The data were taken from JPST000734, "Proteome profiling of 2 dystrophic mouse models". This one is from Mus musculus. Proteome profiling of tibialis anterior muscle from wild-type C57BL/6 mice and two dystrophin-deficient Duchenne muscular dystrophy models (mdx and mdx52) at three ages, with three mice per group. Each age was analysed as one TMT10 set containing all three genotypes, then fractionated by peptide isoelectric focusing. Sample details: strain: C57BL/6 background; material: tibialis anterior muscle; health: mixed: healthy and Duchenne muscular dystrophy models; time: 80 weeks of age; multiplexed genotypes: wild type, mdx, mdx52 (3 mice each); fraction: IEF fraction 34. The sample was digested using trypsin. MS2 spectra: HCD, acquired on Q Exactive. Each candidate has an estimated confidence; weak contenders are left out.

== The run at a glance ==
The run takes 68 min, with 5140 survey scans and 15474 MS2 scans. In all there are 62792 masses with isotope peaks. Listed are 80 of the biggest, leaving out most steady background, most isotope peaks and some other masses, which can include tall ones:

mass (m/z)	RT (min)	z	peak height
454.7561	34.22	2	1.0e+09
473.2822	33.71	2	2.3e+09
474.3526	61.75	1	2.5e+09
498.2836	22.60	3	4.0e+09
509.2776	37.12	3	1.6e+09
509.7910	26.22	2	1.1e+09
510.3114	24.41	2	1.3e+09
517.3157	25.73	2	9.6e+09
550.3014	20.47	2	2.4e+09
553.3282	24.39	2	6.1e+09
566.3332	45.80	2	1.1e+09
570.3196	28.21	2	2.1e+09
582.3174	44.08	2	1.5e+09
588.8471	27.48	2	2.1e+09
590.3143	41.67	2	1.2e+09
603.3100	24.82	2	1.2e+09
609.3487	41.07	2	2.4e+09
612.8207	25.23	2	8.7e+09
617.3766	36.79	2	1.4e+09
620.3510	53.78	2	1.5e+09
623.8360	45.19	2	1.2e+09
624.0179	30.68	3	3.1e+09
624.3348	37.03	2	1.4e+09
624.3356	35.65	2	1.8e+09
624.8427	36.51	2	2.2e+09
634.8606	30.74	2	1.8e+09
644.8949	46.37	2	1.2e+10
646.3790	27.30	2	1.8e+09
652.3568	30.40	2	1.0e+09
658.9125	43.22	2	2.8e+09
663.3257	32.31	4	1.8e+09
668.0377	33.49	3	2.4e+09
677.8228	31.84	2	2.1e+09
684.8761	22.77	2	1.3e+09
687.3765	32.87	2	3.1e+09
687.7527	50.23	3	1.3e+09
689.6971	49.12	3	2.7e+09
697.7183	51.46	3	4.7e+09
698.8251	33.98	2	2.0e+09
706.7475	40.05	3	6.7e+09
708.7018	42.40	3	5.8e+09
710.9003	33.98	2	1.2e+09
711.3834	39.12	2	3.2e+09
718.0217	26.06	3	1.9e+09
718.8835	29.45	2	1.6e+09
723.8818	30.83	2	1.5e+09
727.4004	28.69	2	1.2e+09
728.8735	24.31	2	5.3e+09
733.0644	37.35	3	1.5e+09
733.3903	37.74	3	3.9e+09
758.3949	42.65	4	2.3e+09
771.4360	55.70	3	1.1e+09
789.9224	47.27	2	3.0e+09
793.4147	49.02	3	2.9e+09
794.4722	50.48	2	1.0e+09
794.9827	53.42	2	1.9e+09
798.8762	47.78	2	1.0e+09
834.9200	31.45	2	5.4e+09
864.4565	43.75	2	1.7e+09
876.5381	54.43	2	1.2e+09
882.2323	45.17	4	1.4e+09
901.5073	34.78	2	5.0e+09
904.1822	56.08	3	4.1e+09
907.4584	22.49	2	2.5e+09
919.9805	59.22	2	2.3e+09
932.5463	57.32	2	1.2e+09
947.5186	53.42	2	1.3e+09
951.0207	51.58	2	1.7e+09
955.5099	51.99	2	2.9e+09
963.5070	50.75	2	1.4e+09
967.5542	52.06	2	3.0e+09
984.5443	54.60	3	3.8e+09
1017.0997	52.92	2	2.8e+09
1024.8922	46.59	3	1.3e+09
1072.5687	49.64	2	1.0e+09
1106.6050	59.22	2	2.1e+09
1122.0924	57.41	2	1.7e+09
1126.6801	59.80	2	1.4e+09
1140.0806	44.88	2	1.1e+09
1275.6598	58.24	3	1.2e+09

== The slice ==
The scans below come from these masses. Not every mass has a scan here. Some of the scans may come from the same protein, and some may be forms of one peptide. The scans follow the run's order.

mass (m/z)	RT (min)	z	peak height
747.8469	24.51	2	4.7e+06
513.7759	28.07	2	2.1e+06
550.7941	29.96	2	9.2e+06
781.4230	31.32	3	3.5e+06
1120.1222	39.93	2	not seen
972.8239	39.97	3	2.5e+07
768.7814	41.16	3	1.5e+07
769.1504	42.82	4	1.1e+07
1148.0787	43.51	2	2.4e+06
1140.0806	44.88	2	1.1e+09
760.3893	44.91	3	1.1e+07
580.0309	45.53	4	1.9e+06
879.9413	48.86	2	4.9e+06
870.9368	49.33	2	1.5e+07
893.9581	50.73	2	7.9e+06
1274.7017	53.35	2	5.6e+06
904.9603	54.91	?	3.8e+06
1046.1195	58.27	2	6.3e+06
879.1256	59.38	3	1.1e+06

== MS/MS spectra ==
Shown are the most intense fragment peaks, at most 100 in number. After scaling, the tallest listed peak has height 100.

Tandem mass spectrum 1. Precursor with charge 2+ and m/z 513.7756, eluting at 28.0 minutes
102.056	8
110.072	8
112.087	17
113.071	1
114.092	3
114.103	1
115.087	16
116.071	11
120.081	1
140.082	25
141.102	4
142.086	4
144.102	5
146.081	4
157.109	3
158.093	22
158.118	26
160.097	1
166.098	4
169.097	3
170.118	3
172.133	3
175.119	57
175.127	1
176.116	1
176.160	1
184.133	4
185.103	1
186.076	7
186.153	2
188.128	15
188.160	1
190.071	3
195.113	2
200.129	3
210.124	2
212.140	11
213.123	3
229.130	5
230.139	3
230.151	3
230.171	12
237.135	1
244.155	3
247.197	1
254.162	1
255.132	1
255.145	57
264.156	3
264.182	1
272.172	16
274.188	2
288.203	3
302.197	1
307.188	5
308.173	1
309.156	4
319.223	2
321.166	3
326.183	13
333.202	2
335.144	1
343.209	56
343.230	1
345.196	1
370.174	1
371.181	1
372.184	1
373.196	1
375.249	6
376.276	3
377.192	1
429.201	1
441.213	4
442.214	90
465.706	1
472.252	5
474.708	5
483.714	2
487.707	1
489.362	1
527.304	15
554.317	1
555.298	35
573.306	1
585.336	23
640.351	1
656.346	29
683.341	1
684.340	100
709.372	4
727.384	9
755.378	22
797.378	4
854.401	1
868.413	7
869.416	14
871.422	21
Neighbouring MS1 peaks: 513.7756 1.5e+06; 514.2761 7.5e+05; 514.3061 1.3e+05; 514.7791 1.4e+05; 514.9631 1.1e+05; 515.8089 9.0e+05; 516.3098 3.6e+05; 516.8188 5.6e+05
Fragment annotation:
175.119  y1
272.172  y2
343.209  y3
472.252  y4
585.336  y5
345.196  b1
442.214  b2
555.298  b3
684.340  b4
755.378  b5
157.109  y1-H2O
158.093  y1-NH3
254.162  y2-H2O
255.145  y2-NH3
326.183  y3-NH3
527.304  a3
656.346  a4
727.384  a5
141.102  internal AP-CO
169.097  internal AP
102.056  E immonium
112.087  R-NH3 immonium
230.171  intact tag
Peptide matches:
1. [TMT6plex]-DD[Dehydrated]LEAPR [0.75]
2. [TMT6plex]-D[Dehydrated]DLEAPR [0.15]
The fragments leave the site open.
Protein: Titin (Ttn, A2ASS6)

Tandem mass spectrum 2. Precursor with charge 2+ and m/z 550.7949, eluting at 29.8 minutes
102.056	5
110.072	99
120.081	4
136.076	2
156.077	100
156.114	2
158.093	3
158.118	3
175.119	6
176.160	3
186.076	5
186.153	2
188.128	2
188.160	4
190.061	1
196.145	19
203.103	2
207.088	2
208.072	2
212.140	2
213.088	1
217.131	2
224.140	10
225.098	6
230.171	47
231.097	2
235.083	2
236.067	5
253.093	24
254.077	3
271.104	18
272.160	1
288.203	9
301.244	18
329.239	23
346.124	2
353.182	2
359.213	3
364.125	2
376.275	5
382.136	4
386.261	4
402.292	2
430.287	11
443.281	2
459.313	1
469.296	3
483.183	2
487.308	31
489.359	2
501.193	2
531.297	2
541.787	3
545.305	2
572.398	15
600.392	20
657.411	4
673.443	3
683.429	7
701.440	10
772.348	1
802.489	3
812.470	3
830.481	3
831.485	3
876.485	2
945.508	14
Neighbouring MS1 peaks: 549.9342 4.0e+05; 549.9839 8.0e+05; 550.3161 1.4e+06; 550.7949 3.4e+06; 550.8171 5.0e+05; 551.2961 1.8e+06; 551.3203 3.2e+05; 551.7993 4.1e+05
Fragment annotation:
156.077  y1
271.104  y2
501.193  y4
772.348  y7
329.239  b1
430.287  b2
487.308  b3
600.392  b4
701.440  b5
830.481  b6
945.508  b7
253.093  y2-H2O
382.136  y3-H2O
483.183  y4-H2O
469.296  b3-H2O
683.429  b5-H2O
812.470  b6-H2O
301.244  a1
402.292  a2
459.313  a3
572.398  a4
673.443  a5
802.489  a6
541.787  p-H2O++
203.103  internal TE-CO
213.088  internal TE-H2O
231.097  internal TE
272.160  internal TGL
346.124  internal TED
102.056  E immonium
110.072  H immonium
230.171  intact tag
Peptide matches:
1. [TMT6plex]-VTGLTEDH [0.99]
Protein: Titin (Ttn, A2ASS6)

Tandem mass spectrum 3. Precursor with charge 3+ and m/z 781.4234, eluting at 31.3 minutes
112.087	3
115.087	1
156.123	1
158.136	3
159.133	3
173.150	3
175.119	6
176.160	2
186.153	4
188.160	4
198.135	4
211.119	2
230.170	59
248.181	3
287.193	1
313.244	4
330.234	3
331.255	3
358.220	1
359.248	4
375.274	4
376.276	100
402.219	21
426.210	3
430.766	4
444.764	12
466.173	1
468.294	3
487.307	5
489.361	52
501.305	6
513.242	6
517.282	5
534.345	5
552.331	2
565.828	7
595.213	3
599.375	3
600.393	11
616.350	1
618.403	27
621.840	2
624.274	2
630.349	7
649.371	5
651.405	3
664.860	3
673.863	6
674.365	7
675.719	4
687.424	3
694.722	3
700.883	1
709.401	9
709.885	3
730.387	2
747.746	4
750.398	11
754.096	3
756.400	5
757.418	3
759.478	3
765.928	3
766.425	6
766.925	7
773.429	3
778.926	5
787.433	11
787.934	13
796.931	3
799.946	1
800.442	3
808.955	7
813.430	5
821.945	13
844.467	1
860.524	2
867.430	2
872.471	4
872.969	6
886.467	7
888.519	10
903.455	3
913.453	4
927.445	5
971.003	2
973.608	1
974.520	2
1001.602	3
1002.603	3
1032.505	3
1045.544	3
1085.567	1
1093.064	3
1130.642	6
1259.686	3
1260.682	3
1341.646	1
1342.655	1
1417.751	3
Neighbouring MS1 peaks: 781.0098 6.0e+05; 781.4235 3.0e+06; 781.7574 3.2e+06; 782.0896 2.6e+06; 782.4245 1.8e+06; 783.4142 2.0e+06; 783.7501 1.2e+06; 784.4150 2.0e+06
Fragment annotation:
376.276  y1
489.361  y2
618.403  y3
1341.646  y9
287.193  b1
402.219  b2
759.478  b3
888.519  b4
444.764  b4++
1001.602  b5
501.305  b5++
1130.642  b6
565.828  b6++
1259.686  b7
630.349  b7++
673.863  b8++
1417.751  b9
787.433  b10++
927.445  b12++
359.248  y1-NH3
600.393  y3-H2O
621.840  b7-NH3++
664.860  b8-H2O++
778.926  b10-NH3++
860.524  a4
973.608  a5
466.173  internal SARC[Trioxidation]
487.307  internal K[TMT6plex]E
112.087  R-NH3 immonium
230.170  intact tag
674.365  b8++ isotope
787.934  b10++ isotope
1002.603  b5 isotope
1260.682  b7 isotope
1342.655  y9 isotope
Peptide matches:
1. [TMT6plex]-GDK[TMT6plex]EIEESARC[Trioxidation]EIK[TMT6plex] [0.90]
Protein: Titin (Ttn, A2ASS6)

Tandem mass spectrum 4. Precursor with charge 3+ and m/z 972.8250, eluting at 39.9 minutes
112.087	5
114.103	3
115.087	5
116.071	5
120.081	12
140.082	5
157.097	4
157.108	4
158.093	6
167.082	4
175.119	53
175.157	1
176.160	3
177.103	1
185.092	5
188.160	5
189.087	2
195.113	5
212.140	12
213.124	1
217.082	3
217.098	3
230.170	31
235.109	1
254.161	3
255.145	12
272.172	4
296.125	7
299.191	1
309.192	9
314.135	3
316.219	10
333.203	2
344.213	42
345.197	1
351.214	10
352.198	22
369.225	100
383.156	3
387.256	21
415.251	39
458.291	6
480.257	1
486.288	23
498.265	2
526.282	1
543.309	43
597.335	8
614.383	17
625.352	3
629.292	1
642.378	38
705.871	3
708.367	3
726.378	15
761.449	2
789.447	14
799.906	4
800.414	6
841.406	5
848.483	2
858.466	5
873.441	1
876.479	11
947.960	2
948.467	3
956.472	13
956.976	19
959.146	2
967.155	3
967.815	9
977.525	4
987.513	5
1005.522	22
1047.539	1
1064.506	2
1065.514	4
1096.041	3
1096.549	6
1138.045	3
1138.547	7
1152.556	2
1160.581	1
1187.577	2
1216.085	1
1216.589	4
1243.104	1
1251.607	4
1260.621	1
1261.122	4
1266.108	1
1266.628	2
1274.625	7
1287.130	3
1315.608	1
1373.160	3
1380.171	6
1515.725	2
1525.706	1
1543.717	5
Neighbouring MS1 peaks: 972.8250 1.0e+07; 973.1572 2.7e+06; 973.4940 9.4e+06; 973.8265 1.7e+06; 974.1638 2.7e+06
Fragment annotation:
175.119  y1
272.172  y2
369.225  y3
498.265  y4
597.335  y5
726.378  y6
841.406  y7
705.871  y13++
799.906  y15++
956.472  y18++
1064.506  y20++
1138.045  y21++
1187.577  y22++
1216.085  y23++
1251.607  y24++
1287.130  y25++
344.213  b1
415.251  b2
486.288  b3
543.309  b4
642.378  b5
789.447  b6
876.479  b7
1005.522  b8
1096.041  b20++
1274.625  b23++
157.108  y1-H2O
158.093  y1-NH3
254.161  y2-H2O
255.145  y2-NH3
351.214  y3-H2O
352.198  y3-NH3
480.257  y4-H2O
708.367  y6-H2O
1152.556  y10-NH3
947.960  y18-NH3++
1243.104  y24-NH3++
526.282  b4-NH3
625.352  b5-NH3
858.466  b7-H2O
987.513  b8-H2O
1266.108  b23-NH3++
316.219  a1
387.256  a2
458.291  a3
614.383  a5
761.449  a6
848.483  a7
977.525  a8
967.155  p-NH3+++
157.097  internal GV
167.082  internal PS-H2O
185.092  internal PS
189.087  internal ST
195.113  internal PP
217.082  internal SE
217.098  internal FS-H2O
235.109  internal FS
296.125  internal SEP-H2O
314.135  internal SEP
112.087  R-NH3 immonium
120.081  F immonium
230.170  intact tag
800.414  y15++ isotope
948.467  y18-NH3++ isotope
956.976  y18++ isotope
1096.549  b20++ isotope
1138.547  y21++ isotope
1216.589  y23++ isotope
Peptide matches:
1. [TMT6plex]-NAAGVFSEPSESTGAITARDEVEPPR [0.99]
Protein: Titin (Ttn, A2ASS6)

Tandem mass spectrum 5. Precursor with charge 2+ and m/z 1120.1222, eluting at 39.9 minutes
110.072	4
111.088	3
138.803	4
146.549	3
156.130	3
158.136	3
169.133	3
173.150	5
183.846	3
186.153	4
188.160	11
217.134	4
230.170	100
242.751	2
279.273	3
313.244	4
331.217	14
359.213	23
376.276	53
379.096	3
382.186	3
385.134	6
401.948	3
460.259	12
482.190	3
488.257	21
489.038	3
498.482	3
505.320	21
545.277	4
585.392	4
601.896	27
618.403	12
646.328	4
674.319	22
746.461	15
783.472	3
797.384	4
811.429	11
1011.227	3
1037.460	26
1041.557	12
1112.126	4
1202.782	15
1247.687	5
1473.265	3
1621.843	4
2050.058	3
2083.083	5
Fragment annotation:
376.276  y1
505.320  y2
618.403  y3
746.461  y4
1202.782  y6
601.896  y6++
783.472  y9++
359.213  b1
488.257  b2
545.277  b3
674.319  b4
1037.460  b7
1621.843  b10
811.429  b10++
331.217  a1
460.259  a2
646.328  a4
585.392  internal K[TMT6plex]VQ
230.170  intact tag
Peptide matches:
1. [TMT6plex]-EEGEFTDK[TMT6plex]VQIEK[TMT6plex] [0.99]
Protein: Titin (Ttn, A2ASS6)

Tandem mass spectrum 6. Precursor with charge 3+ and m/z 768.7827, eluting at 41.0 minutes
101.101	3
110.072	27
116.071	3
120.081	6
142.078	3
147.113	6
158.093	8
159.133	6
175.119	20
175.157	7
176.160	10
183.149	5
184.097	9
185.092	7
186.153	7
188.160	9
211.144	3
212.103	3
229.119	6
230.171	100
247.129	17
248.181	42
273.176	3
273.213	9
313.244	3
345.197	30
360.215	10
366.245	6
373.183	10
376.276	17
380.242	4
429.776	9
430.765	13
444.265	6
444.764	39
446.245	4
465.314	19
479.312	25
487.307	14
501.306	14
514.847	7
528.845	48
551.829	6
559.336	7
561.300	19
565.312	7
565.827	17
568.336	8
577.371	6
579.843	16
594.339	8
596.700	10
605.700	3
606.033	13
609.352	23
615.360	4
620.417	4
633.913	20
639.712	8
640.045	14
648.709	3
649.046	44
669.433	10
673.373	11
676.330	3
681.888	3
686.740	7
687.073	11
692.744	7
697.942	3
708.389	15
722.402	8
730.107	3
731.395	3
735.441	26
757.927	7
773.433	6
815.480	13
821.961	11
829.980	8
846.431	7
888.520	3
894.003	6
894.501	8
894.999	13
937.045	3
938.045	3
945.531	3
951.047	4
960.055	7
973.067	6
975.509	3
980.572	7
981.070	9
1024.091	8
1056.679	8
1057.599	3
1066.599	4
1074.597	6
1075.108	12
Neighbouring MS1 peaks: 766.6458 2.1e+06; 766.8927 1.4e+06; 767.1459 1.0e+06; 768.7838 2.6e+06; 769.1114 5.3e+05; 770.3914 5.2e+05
Fragment annotation:
376.276  y1
366.245  y4++
559.336  y7++
773.433  y11++
980.572  y13++
345.197  b1
380.242  b3++
888.520  b4
444.764  b4++
501.306  b5++
565.827  b6++
594.339  b7++
673.373  b9++
230.171  intact tag
981.070  y13++ isotope
Peptide matches:
1. [TMT6plex]-DGK[TMT6plex]ELEGTGK[Succinyl]LEIK[TMT6plex] [0.80]
Protein: Titin (Ttn, A2ASS6), if the peptide is right

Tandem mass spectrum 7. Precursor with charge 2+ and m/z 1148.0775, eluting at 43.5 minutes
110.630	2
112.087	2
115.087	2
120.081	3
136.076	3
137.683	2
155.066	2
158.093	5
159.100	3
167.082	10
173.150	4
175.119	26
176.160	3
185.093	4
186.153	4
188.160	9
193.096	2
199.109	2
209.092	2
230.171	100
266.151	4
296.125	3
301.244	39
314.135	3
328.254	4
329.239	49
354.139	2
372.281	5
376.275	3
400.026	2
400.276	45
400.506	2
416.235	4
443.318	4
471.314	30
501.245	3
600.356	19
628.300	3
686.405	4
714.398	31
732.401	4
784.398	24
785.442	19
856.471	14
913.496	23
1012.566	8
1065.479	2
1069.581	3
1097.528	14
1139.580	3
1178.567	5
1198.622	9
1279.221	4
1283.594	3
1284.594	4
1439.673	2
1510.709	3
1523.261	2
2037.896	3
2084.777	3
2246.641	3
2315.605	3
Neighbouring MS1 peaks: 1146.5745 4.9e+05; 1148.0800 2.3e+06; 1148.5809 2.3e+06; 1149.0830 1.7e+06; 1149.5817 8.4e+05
Fragment annotation:
175.119  y1
784.398  y6
1097.528  y9
1283.594  y11
1439.673  y13
1510.709  y14
329.239  b1
400.276  b2
471.314  b3
600.356  b4
714.398  b5
785.442  b6
856.471  b7
913.496  b8
1012.566  b9
1069.581  b10
1198.622  b11
158.093  y1-NH3
301.244  a1
372.281  a2
443.318  a3
686.405  a5
167.082  internal PS-H2O
185.093  internal PS
296.125  internal EPS-H2O
314.135  internal EPS
112.087  R-NH3 immonium
120.081  F immonium
136.076  Y immonium
230.171  intact tag
1284.594  y11 isotope
Peptide matches:
1. [TMT6plex]-VAAENAAGVGEPSEP[Oxidation]SVFYR [0.35]
Protein: Titin (Ttn, A2ASS6), if the peptide is right

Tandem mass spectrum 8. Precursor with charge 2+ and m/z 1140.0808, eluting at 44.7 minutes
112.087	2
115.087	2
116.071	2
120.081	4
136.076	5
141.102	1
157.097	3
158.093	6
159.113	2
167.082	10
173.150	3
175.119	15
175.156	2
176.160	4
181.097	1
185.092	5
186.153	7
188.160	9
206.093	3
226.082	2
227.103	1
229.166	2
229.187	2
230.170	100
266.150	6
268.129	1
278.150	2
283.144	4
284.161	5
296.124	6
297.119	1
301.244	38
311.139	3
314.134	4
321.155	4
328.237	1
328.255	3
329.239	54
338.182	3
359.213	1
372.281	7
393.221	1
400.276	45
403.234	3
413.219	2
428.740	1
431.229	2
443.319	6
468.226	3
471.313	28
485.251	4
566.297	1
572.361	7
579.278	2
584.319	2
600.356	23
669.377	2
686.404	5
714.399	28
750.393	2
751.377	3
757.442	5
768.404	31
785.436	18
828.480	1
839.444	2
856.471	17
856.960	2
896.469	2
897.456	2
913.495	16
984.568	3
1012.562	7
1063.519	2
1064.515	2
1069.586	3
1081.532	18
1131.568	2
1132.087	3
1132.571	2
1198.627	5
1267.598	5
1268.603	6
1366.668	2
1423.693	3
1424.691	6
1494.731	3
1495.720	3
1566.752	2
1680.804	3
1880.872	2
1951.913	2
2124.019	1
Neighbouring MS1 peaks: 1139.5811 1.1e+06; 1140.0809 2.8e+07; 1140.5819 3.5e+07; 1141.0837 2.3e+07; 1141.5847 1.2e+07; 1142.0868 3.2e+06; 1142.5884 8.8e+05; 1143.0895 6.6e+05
Fragment annotation:
175.119  y1
338.182  y2
485.251  y3
584.319  y4
768.404  y6
1081.532  y9
1267.598  y11
1366.668  y12
1423.693  y13
1494.731  y14
329.239  b1
400.276  b2
471.313  b3
600.356  b4
714.399  b5
785.436  b6
856.471  b7
913.495  b8
1012.562  b9
1069.586  b10
1198.627  b11
158.093  y1-NH3
321.155  y2-NH3
468.226  y3-NH3
750.393  y6-H2O
751.377  y6-NH3
1063.519  y9-H2O
1064.515  y9-NH3
839.444  b7-NH3
896.469  b8-NH3
301.244  a1
372.281  a2
443.319  a3
572.361  a4
686.404  a5
757.442  a6
828.480  a7
984.568  a9
1131.568  p-NH3++
157.097  internal GV
167.082  internal PS-H2O
185.092  internal PS
227.103  internal EP
266.150  internal PSV-H2O
283.144  internal FY-CO
284.161  internal PSV
296.124  internal EPS-H2O
311.139  internal FY
314.134  internal EPS
431.229  internal PSVF
112.087  R-NH3 immonium
120.081  F immonium
136.076  Y immonium
230.170  intact tag
1268.603  y11 isotope
Peptide matches:
1. [TMT6plex]-VAAENAAGVGEPSEPSVFYR [0.99]
Protein: Titin (Ttn, A2ASS6)

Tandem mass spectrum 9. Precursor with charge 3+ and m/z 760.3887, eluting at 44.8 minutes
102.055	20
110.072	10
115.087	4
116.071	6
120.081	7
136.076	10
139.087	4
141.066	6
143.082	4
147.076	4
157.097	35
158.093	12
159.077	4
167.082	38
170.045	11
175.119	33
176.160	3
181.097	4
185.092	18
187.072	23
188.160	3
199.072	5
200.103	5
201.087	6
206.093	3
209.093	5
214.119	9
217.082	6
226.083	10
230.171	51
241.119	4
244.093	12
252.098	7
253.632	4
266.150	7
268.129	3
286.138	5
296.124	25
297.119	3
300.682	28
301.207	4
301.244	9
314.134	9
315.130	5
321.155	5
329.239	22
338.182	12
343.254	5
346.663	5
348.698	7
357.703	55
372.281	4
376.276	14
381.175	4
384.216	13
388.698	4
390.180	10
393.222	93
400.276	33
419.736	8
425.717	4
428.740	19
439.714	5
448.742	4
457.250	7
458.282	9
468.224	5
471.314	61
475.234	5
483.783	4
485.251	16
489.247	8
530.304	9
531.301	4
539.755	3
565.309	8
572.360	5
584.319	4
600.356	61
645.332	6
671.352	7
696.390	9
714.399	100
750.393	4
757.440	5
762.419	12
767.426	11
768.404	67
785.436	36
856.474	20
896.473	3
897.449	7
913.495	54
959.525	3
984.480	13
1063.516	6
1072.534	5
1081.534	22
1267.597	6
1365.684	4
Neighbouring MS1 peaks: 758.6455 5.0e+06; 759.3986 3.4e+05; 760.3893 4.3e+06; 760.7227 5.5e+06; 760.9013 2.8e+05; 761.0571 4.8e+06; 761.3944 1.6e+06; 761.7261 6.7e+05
Same neutral mass as scan 8, at another charge and at about the same time. Recurring here: that scan's b8, y1, y2, y3, y4, y6, y9 and y11.
Fragment annotation:
175.119  y1
338.182  y2
485.251  y3
584.319  y4
671.352  y5
768.404  y6
897.449  y7
984.480  y8
1081.534  y9
1267.597  y11
329.239  b1
400.276  b2
471.314  b3
600.356  b4
714.399  b5
785.436  b6
856.474  b7
913.495  b8
158.093  y1-NH3
321.155  y2-NH3
468.224  y3-NH3
750.393  y6-H2O
1063.516  y9-H2O
696.390  b5-H2O
767.426  b6-H2O
896.473  b8-NH3
1365.684  b13-NH3
301.244  a1
372.281  a2
572.360  a4
757.440  a6
115.087  internal AA-CO
143.082  internal AA
157.097  internal GV
159.077  internal GE-CO
167.082  internal PS-H2O
185.092  internal PS
187.072  internal GE
199.072  internal SE-H2O
200.103  internal AAG
201.087  internal AE
214.119  internal GVG
217.082  internal SE
226.083  internal EN-H2O
244.093  internal EN
268.129  internal VGE-H2O
286.138  internal VGE
296.124  internal EPS-H2O
297.119  internal AEN-H2O
314.134  internal EPS
315.130  internal AEN
102.055  E immonium
120.081  F immonium
136.076  Y immonium
230.171  intact tag
Peptide matches:
1. [TMT6plex]-VAAENAAGVGEPSEPSVFYR [0.99]
Protein: Titin (Ttn, A2ASS6)

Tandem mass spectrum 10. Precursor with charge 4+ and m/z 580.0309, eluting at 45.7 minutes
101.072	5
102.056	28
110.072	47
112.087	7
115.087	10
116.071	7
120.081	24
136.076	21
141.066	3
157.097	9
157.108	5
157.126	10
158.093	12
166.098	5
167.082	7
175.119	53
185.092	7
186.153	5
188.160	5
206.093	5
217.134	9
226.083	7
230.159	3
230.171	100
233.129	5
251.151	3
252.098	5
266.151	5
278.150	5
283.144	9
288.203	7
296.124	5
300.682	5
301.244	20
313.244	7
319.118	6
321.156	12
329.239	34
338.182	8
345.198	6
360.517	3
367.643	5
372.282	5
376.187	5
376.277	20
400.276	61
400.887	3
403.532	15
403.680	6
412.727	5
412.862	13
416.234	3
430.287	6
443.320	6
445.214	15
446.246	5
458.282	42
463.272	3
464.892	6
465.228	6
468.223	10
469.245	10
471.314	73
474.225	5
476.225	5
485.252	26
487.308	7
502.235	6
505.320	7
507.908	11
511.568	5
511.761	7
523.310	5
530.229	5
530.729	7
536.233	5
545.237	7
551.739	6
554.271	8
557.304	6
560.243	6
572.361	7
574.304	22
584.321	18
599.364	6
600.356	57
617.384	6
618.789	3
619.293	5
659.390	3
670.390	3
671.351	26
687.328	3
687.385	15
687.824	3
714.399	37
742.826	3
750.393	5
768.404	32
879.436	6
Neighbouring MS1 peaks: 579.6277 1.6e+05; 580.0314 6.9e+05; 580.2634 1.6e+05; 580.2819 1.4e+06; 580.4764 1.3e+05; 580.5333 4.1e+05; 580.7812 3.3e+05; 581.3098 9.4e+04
Compared with scan 8, the neutral mass is about 37.95 Da heavier. The peaks in common include scan 8's b3, b4, b5, y1, y2, y3, y4 and y6.
Fragment annotation:
175.119  y1
338.182  y2
485.252  y3
584.321  y4
671.351  y5
768.404  y6
560.243  y9++
329.239  b1
400.276  b2
471.314  b3
600.356  b4
714.399  b5
157.108  y1-H2O
158.093  y1-NH3
321.156  y2-NH3
468.223  y3-NH3
750.393  y6-H2O
301.244  a1
372.282  a2
443.320  a3
572.361  a4
157.097  internal GV
167.082  internal PS-H2O
185.092  internal PS
102.056  E immonium
112.087  R-NH3 immonium
120.081  F immonium
136.076  Y immonium
230.171  intact tag
Peptide matches:
1. [TMT6plex]-VAAENAAGVGEPSEPSVFYR + a calcium ion in place of two protons (+37.947 Da) (site open) [0.90]
Protein: Titin (Ttn, A2ASS6)

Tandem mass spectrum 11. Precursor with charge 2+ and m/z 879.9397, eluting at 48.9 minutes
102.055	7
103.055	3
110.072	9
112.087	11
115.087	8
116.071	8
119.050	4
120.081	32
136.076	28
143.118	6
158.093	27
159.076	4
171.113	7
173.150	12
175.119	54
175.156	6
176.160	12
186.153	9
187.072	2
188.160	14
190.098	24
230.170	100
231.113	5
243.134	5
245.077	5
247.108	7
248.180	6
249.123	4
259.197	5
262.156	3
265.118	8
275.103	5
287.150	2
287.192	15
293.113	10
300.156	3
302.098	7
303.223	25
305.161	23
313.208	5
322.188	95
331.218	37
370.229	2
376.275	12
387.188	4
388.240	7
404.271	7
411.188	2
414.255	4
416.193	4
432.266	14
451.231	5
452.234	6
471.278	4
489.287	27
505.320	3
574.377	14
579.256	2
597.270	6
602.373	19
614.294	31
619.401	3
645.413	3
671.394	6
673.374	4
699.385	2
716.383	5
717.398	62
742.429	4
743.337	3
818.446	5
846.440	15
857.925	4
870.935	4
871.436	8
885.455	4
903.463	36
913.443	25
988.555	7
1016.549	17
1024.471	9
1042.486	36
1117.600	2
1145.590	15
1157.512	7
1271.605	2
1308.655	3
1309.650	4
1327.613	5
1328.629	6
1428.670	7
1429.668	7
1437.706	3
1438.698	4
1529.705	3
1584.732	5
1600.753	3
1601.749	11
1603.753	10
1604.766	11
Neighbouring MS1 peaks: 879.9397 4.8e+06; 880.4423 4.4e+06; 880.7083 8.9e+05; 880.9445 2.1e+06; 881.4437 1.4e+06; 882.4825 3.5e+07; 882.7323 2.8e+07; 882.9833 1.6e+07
Fragment annotation:
175.119  y1
322.188  y2
451.231  y3
614.294  y4
743.337  y5
913.443  y7
1042.486  y8
1157.512  y9
579.256  y9++
1327.613  y11
1428.670  y12
331.218  b1
432.266  b2
489.287  b3
602.373  b4
717.398  b5
846.440  b6
903.463  b7
1016.549  b8
1145.590  b9
1308.655  b10
1437.706  b11
158.093  y1-NH3
305.161  y2-NH3
597.270  y4-NH3
1024.471  y8-H2O
414.255  b2-H2O
471.278  b3-H2O
699.385  b5-H2O
885.455  b7-H2O
303.223  a1
404.271  a2
574.377  a4
818.446  a6
988.555  a8
1117.600  a9
870.935  p-H2O++
871.436  p-NH3++
143.118  internal GL-CO
159.076  internal TG
171.113  internal GL
187.072  internal EG
243.134  internal LE
245.077  internal DE
265.118  internal EY-CO
275.103  internal EY-H2O
293.113  internal EY
300.156  internal EGL
302.098  internal DEG
387.188  internal TGLD
102.055  E immonium
112.087  R-NH3 immonium
120.081  F immonium
136.076  Y immonium
230.170  intact tag
1309.650  b10 isotope
1429.668  y12 isotope
1438.698  b11 isotope
Peptide matches:
1. [TMT6plex]-TTGLDEGLEYEFR [0.99]
Protein: Titin (Ttn, A2ASS6)

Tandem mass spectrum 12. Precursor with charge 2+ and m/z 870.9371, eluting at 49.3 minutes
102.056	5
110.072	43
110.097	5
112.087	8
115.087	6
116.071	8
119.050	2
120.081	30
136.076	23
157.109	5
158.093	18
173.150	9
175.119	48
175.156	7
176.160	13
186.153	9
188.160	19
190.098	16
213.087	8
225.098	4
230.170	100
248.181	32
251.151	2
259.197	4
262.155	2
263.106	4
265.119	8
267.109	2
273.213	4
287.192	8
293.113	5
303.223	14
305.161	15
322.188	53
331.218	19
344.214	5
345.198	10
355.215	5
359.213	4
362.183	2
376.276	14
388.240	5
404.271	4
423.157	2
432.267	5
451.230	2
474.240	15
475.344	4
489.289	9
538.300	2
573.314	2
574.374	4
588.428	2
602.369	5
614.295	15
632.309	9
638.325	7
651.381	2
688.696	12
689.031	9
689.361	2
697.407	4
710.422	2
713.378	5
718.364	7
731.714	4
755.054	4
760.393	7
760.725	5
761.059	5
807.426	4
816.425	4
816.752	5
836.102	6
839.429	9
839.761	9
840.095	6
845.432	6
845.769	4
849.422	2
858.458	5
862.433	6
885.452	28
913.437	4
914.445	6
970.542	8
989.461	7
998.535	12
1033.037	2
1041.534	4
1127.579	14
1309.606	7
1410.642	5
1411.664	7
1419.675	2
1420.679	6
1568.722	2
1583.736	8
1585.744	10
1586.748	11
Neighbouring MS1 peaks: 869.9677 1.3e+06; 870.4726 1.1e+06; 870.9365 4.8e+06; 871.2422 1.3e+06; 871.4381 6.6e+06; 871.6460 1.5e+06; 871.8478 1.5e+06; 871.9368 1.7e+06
Relative to scan 11, the neutral mass is about 18.01 Da lighter. Recurring here: that scan's b2, b3, b4, y1, y2, y3, y4 and y7. Moved by the same mass: that scan's b7 to 885.452, b8 to 998.535, b9 to 1127.579, b11 to 1419.675, y11 to 1309.606.
Fragment annotation:
175.119  y1
322.188  y2
451.230  y3
614.295  y4
913.437  y7
1309.606  y11
1410.642  y12
331.218  b1
432.267  b2
489.289  b3
602.369  b4
885.452  b7
998.535  b8
1127.579  b9
1419.675  b11
157.109  y1-H2O
158.093  y1-NH3
305.161  y2-NH3
303.223  a1
404.271  a2
574.374  a4
970.542  a8
102.056  E immonium
112.087  R-NH3 immonium
120.081  F immonium
136.076  Y immonium
230.170  intact tag
Peptide matches:
1. [TMT6plex]-TTGLD[Dehydrated]EGLEYEFR [0.80]
2. [TMT6plex]-TTGLDE[Dehydrated]GLEYEFR [0.10]
The fragments leave the site open.
Protein: Titin (Ttn, A2ASS6)

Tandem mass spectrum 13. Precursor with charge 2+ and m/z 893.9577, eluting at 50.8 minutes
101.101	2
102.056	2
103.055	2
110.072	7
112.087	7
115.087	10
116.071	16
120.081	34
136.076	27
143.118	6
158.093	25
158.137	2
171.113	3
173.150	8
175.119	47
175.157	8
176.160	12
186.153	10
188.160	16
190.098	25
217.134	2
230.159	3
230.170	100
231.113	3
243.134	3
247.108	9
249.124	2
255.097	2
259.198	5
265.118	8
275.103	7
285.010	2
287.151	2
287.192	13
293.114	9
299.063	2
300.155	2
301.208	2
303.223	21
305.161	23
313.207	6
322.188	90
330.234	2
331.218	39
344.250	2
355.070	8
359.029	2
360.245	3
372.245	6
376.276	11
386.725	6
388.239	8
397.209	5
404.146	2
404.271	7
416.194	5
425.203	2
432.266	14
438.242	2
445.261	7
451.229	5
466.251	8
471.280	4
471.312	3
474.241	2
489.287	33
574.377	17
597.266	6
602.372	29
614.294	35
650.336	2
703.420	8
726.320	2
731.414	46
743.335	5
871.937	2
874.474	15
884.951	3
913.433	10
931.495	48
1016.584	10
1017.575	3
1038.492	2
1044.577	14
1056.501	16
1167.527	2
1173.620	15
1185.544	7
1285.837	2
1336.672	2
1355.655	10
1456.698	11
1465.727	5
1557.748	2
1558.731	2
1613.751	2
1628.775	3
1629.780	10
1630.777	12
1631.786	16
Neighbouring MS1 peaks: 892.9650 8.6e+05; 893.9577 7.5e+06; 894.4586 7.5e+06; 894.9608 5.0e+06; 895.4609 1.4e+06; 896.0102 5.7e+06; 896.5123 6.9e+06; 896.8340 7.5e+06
Fragment annotation: none
Peptide matches: unknown

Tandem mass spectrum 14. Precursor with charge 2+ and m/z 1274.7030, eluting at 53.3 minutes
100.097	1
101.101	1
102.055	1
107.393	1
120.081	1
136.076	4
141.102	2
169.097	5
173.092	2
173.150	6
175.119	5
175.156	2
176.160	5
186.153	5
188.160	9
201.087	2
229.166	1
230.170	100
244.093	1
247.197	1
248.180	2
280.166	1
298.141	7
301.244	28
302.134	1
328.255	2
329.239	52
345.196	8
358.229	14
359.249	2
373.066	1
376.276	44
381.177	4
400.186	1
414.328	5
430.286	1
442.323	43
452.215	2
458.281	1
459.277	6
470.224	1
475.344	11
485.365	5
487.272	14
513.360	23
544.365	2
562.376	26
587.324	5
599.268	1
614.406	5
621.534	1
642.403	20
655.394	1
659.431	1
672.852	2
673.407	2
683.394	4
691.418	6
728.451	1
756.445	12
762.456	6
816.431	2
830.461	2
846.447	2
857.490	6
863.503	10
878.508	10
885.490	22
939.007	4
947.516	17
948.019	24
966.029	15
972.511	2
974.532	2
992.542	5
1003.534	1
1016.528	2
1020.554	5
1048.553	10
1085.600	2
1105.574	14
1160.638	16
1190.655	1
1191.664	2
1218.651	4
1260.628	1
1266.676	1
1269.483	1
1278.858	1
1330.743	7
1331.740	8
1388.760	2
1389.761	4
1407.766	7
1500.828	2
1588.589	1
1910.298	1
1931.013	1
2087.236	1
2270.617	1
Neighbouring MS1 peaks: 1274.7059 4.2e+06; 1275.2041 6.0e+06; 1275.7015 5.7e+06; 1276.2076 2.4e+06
Fragment annotation:
376.276  y1
475.344  y2
562.376  y3
691.418  y4
762.456  y5
863.503  y6
992.542  y7
1160.638  y9
1330.743  y11
329.239  b1
442.323  b2
513.360  b3
642.403  b4
756.445  b5
885.490  b6
1048.553  b7
1105.574  b8
1218.651  b9
1388.760  b11
359.249  y1-NH3
544.365  y3-H2O
673.407  y4-H2O
974.532  y7-H2O
301.244  a1
414.328  a2
485.365  a3
614.406  a4
728.451  a5
857.490  a6
1020.554  a7
1190.655  a9
141.102  internal PA-CO
169.097  internal PA
173.092  internal TA
201.087  internal AE
244.093  internal EN
298.141  internal PAE
302.134  internal AET
470.224  internal PAETA
599.268  internal PAETAE
102.055  E immonium
136.076  Y immonium
230.170  intact tag
1191.664  a9 isotope
1331.740  y11 isotope
Peptide matches:
1. [TMT6plex]-VLAENEYGIGLPAETAESVK[TMT6plex] [0.98]
Protein: Titin (Ttn, A2ASS6)

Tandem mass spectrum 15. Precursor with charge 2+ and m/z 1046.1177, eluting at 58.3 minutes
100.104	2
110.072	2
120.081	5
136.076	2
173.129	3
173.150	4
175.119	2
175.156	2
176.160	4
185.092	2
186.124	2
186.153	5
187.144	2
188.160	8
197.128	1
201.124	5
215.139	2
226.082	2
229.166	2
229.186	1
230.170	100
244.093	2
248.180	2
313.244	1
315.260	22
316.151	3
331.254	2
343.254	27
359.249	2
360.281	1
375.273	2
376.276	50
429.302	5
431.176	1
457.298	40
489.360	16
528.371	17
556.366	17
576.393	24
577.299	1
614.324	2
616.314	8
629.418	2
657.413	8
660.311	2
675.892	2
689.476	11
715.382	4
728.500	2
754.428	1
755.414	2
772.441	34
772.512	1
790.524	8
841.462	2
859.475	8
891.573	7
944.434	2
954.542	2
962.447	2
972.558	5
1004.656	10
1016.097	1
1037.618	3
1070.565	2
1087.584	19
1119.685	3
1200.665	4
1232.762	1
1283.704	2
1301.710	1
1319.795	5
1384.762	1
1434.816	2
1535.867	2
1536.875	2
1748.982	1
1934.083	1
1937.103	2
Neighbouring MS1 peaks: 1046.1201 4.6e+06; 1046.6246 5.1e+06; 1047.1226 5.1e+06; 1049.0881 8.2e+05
Fragment annotation:
376.276  y1
489.360  y2
576.393  y3
689.476  y4
790.524  y5
891.573  y6
1004.656  y7
1119.685  y8
1232.762  y9
1319.795  y10
1434.816  y11
1535.867  y12
1748.982  y14
343.254  b1
457.298  b2
556.366  b3
657.413  b4
772.441  b5
859.475  b6
972.558  b7
1087.584  b8
1200.665  b9
1301.710  b10
359.249  y1-NH3
772.512  y5-H2O
754.428  b5-H2O
755.414  b5-NH3
841.462  b6-H2O
954.542  b7-H2O
1070.565  b8-NH3
1283.704  b10-H2O
1384.762  b11-H2O
315.260  a1
429.302  a2
528.371  a3
629.418  a4
173.129  internal VT-CO
187.144  internal LT-CO
197.128  internal LT-H2O
201.124  internal VT
215.139  internal LT
316.151  internal VTD
431.176  internal DSLD
230.170  intact tag
1536.875  y12 isotope
Peptide matches:
1. [TMT6plex]-INVTDSLDLTTLSIK[TMT6plex] [0.99]
Protein: Titin (Ttn, A2ASS6)

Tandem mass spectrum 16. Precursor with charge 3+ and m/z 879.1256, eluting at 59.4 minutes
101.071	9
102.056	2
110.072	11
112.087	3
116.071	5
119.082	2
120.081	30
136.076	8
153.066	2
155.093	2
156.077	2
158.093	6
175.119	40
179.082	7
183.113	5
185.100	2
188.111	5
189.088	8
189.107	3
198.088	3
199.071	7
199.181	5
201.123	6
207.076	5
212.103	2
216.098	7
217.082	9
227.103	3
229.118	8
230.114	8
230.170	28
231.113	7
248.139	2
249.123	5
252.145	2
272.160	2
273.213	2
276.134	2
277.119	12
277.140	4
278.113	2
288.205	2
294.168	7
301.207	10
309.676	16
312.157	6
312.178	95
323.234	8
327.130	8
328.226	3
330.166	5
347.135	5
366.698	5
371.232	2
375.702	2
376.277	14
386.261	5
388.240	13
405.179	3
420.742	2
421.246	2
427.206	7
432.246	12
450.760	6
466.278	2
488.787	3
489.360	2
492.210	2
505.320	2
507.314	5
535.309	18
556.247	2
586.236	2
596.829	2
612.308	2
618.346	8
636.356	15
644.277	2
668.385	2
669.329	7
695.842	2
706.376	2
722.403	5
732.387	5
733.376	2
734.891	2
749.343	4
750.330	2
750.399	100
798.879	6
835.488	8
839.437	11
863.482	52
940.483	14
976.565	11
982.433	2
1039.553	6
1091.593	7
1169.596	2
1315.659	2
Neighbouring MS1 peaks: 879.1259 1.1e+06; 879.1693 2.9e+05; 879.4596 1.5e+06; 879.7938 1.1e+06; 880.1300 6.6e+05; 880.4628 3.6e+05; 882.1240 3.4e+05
Fragment annotation:
175.119  y1
312.178  y2
427.206  y3
556.247  y4
669.329  y5
839.437  y7
940.483  y8
1039.553  y9
1315.659  y11
301.207  b1
388.240  b2
535.309  b3
636.356  b4
750.399  b5
863.482  b6
976.565  b7
1091.593  b8
158.093  y1-NH3
294.168  y2-H2O
618.346  b4-H2O
732.387  b5-H2O
733.376  b5-NH3
273.213  a1
507.314  a3
722.403  a5
835.488  a6
183.113  internal VT-H2O
189.088  internal DT-CO
198.088  internal TN-H2O
199.071  internal DT-H2O
201.123  internal VT
212.103  internal TQ-H2O
216.098  internal TN
217.082  internal DT
229.118  internal ID
230.114  internal TQ
231.113  internal FT-H2O
248.139  internal QF-CO
249.123  internal FT
272.160  internal TGL
276.134  internal QF
277.119  internal FE
312.157  internal IDT-H2O
330.166  internal IDT
405.179  internal QFE
492.210  internal DTQF
101.071  Q immonium
102.056  E immonium
110.072  H immonium
112.087  R-NH3 immonium
120.081  F immonium
230.170  intact tag
Peptide matches:
1. [TMT6plex]-ASFTNIIDTQFEVTGLLEDHR [0.99]
Protein: Titin (Ttn, A2ASS6)

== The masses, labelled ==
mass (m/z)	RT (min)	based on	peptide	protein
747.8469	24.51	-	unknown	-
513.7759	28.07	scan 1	[TMT6plex]-DD[Dehydrated]LEAPR (site uncertain)	Ttn
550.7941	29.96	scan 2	[TMT6plex]-VTGLTEDH	Ttn
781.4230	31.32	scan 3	[TMT6plex]-GDK[TMT6plex]EIEESARC[Trioxidation]EIK[TMT6plex]	Ttn
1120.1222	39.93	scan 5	[TMT6plex]-EEGEFTDK[TMT6plex]VQIEK[TMT6plex]	Ttn
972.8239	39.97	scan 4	[TMT6plex]-NAAGVFSEPSESTGAITARDEVEPPR	Ttn
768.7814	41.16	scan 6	[TMT6plex]-DGK[TMT6plex]ELEGTGK[Succinyl]LEIK[TMT6plex] (uncertain)	Ttn, if the peptide is right
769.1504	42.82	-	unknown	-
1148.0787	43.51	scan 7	[TMT6plex]-VAAENAAGVGEPSEP[Oxidation]SVFYR (only a guess)	Ttn, if the peptide is right
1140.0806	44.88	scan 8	[TMT6plex]-VAAENAAGVGEPSEPSVFYR	Ttn
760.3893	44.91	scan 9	[TMT6plex]-VAAENAAGVGEPSEPSVFYR	Ttn
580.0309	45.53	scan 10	[TMT6plex]-VAAENAAGVGEPSEPSVFYR, carrying a calcium ion in place of two protons (+37.947 Da) at an undetermined site	Ttn
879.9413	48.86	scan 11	[TMT6plex]-TTGLDEGLEYEFR	Ttn
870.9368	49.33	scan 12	[TMT6plex]-TTGLD[Dehydrated]EGLEYEFR (site uncertain)	Ttn
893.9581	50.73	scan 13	unknown	-
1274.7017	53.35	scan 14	[TMT6plex]-VLAENEYGIGLPAETAESVK[TMT6plex]	Ttn
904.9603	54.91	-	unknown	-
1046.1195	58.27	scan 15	[TMT6plex]-INVTDSLDLTTLSIK[TMT6plex]	Ttn
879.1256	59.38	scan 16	[TMT6plex]-ASFTNIIDTQFEVTGLLEDHR	Ttn

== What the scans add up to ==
- Scans 1, 2, 3, 4, 5, 8, 9, 10, 11, 12, 14, 15 and 16: 10 peptides of Titin (Ttn, A2ASS6). These scans cover residues 23243-23249, 23814-23833, 24277-24297, 24306-24331, 25065-25079, 25451-25464, 25669-25676, 25850-25862, 26355-26367 and 26765-26784 of its 35213 residues. Scans 6 and 7 may belong here too.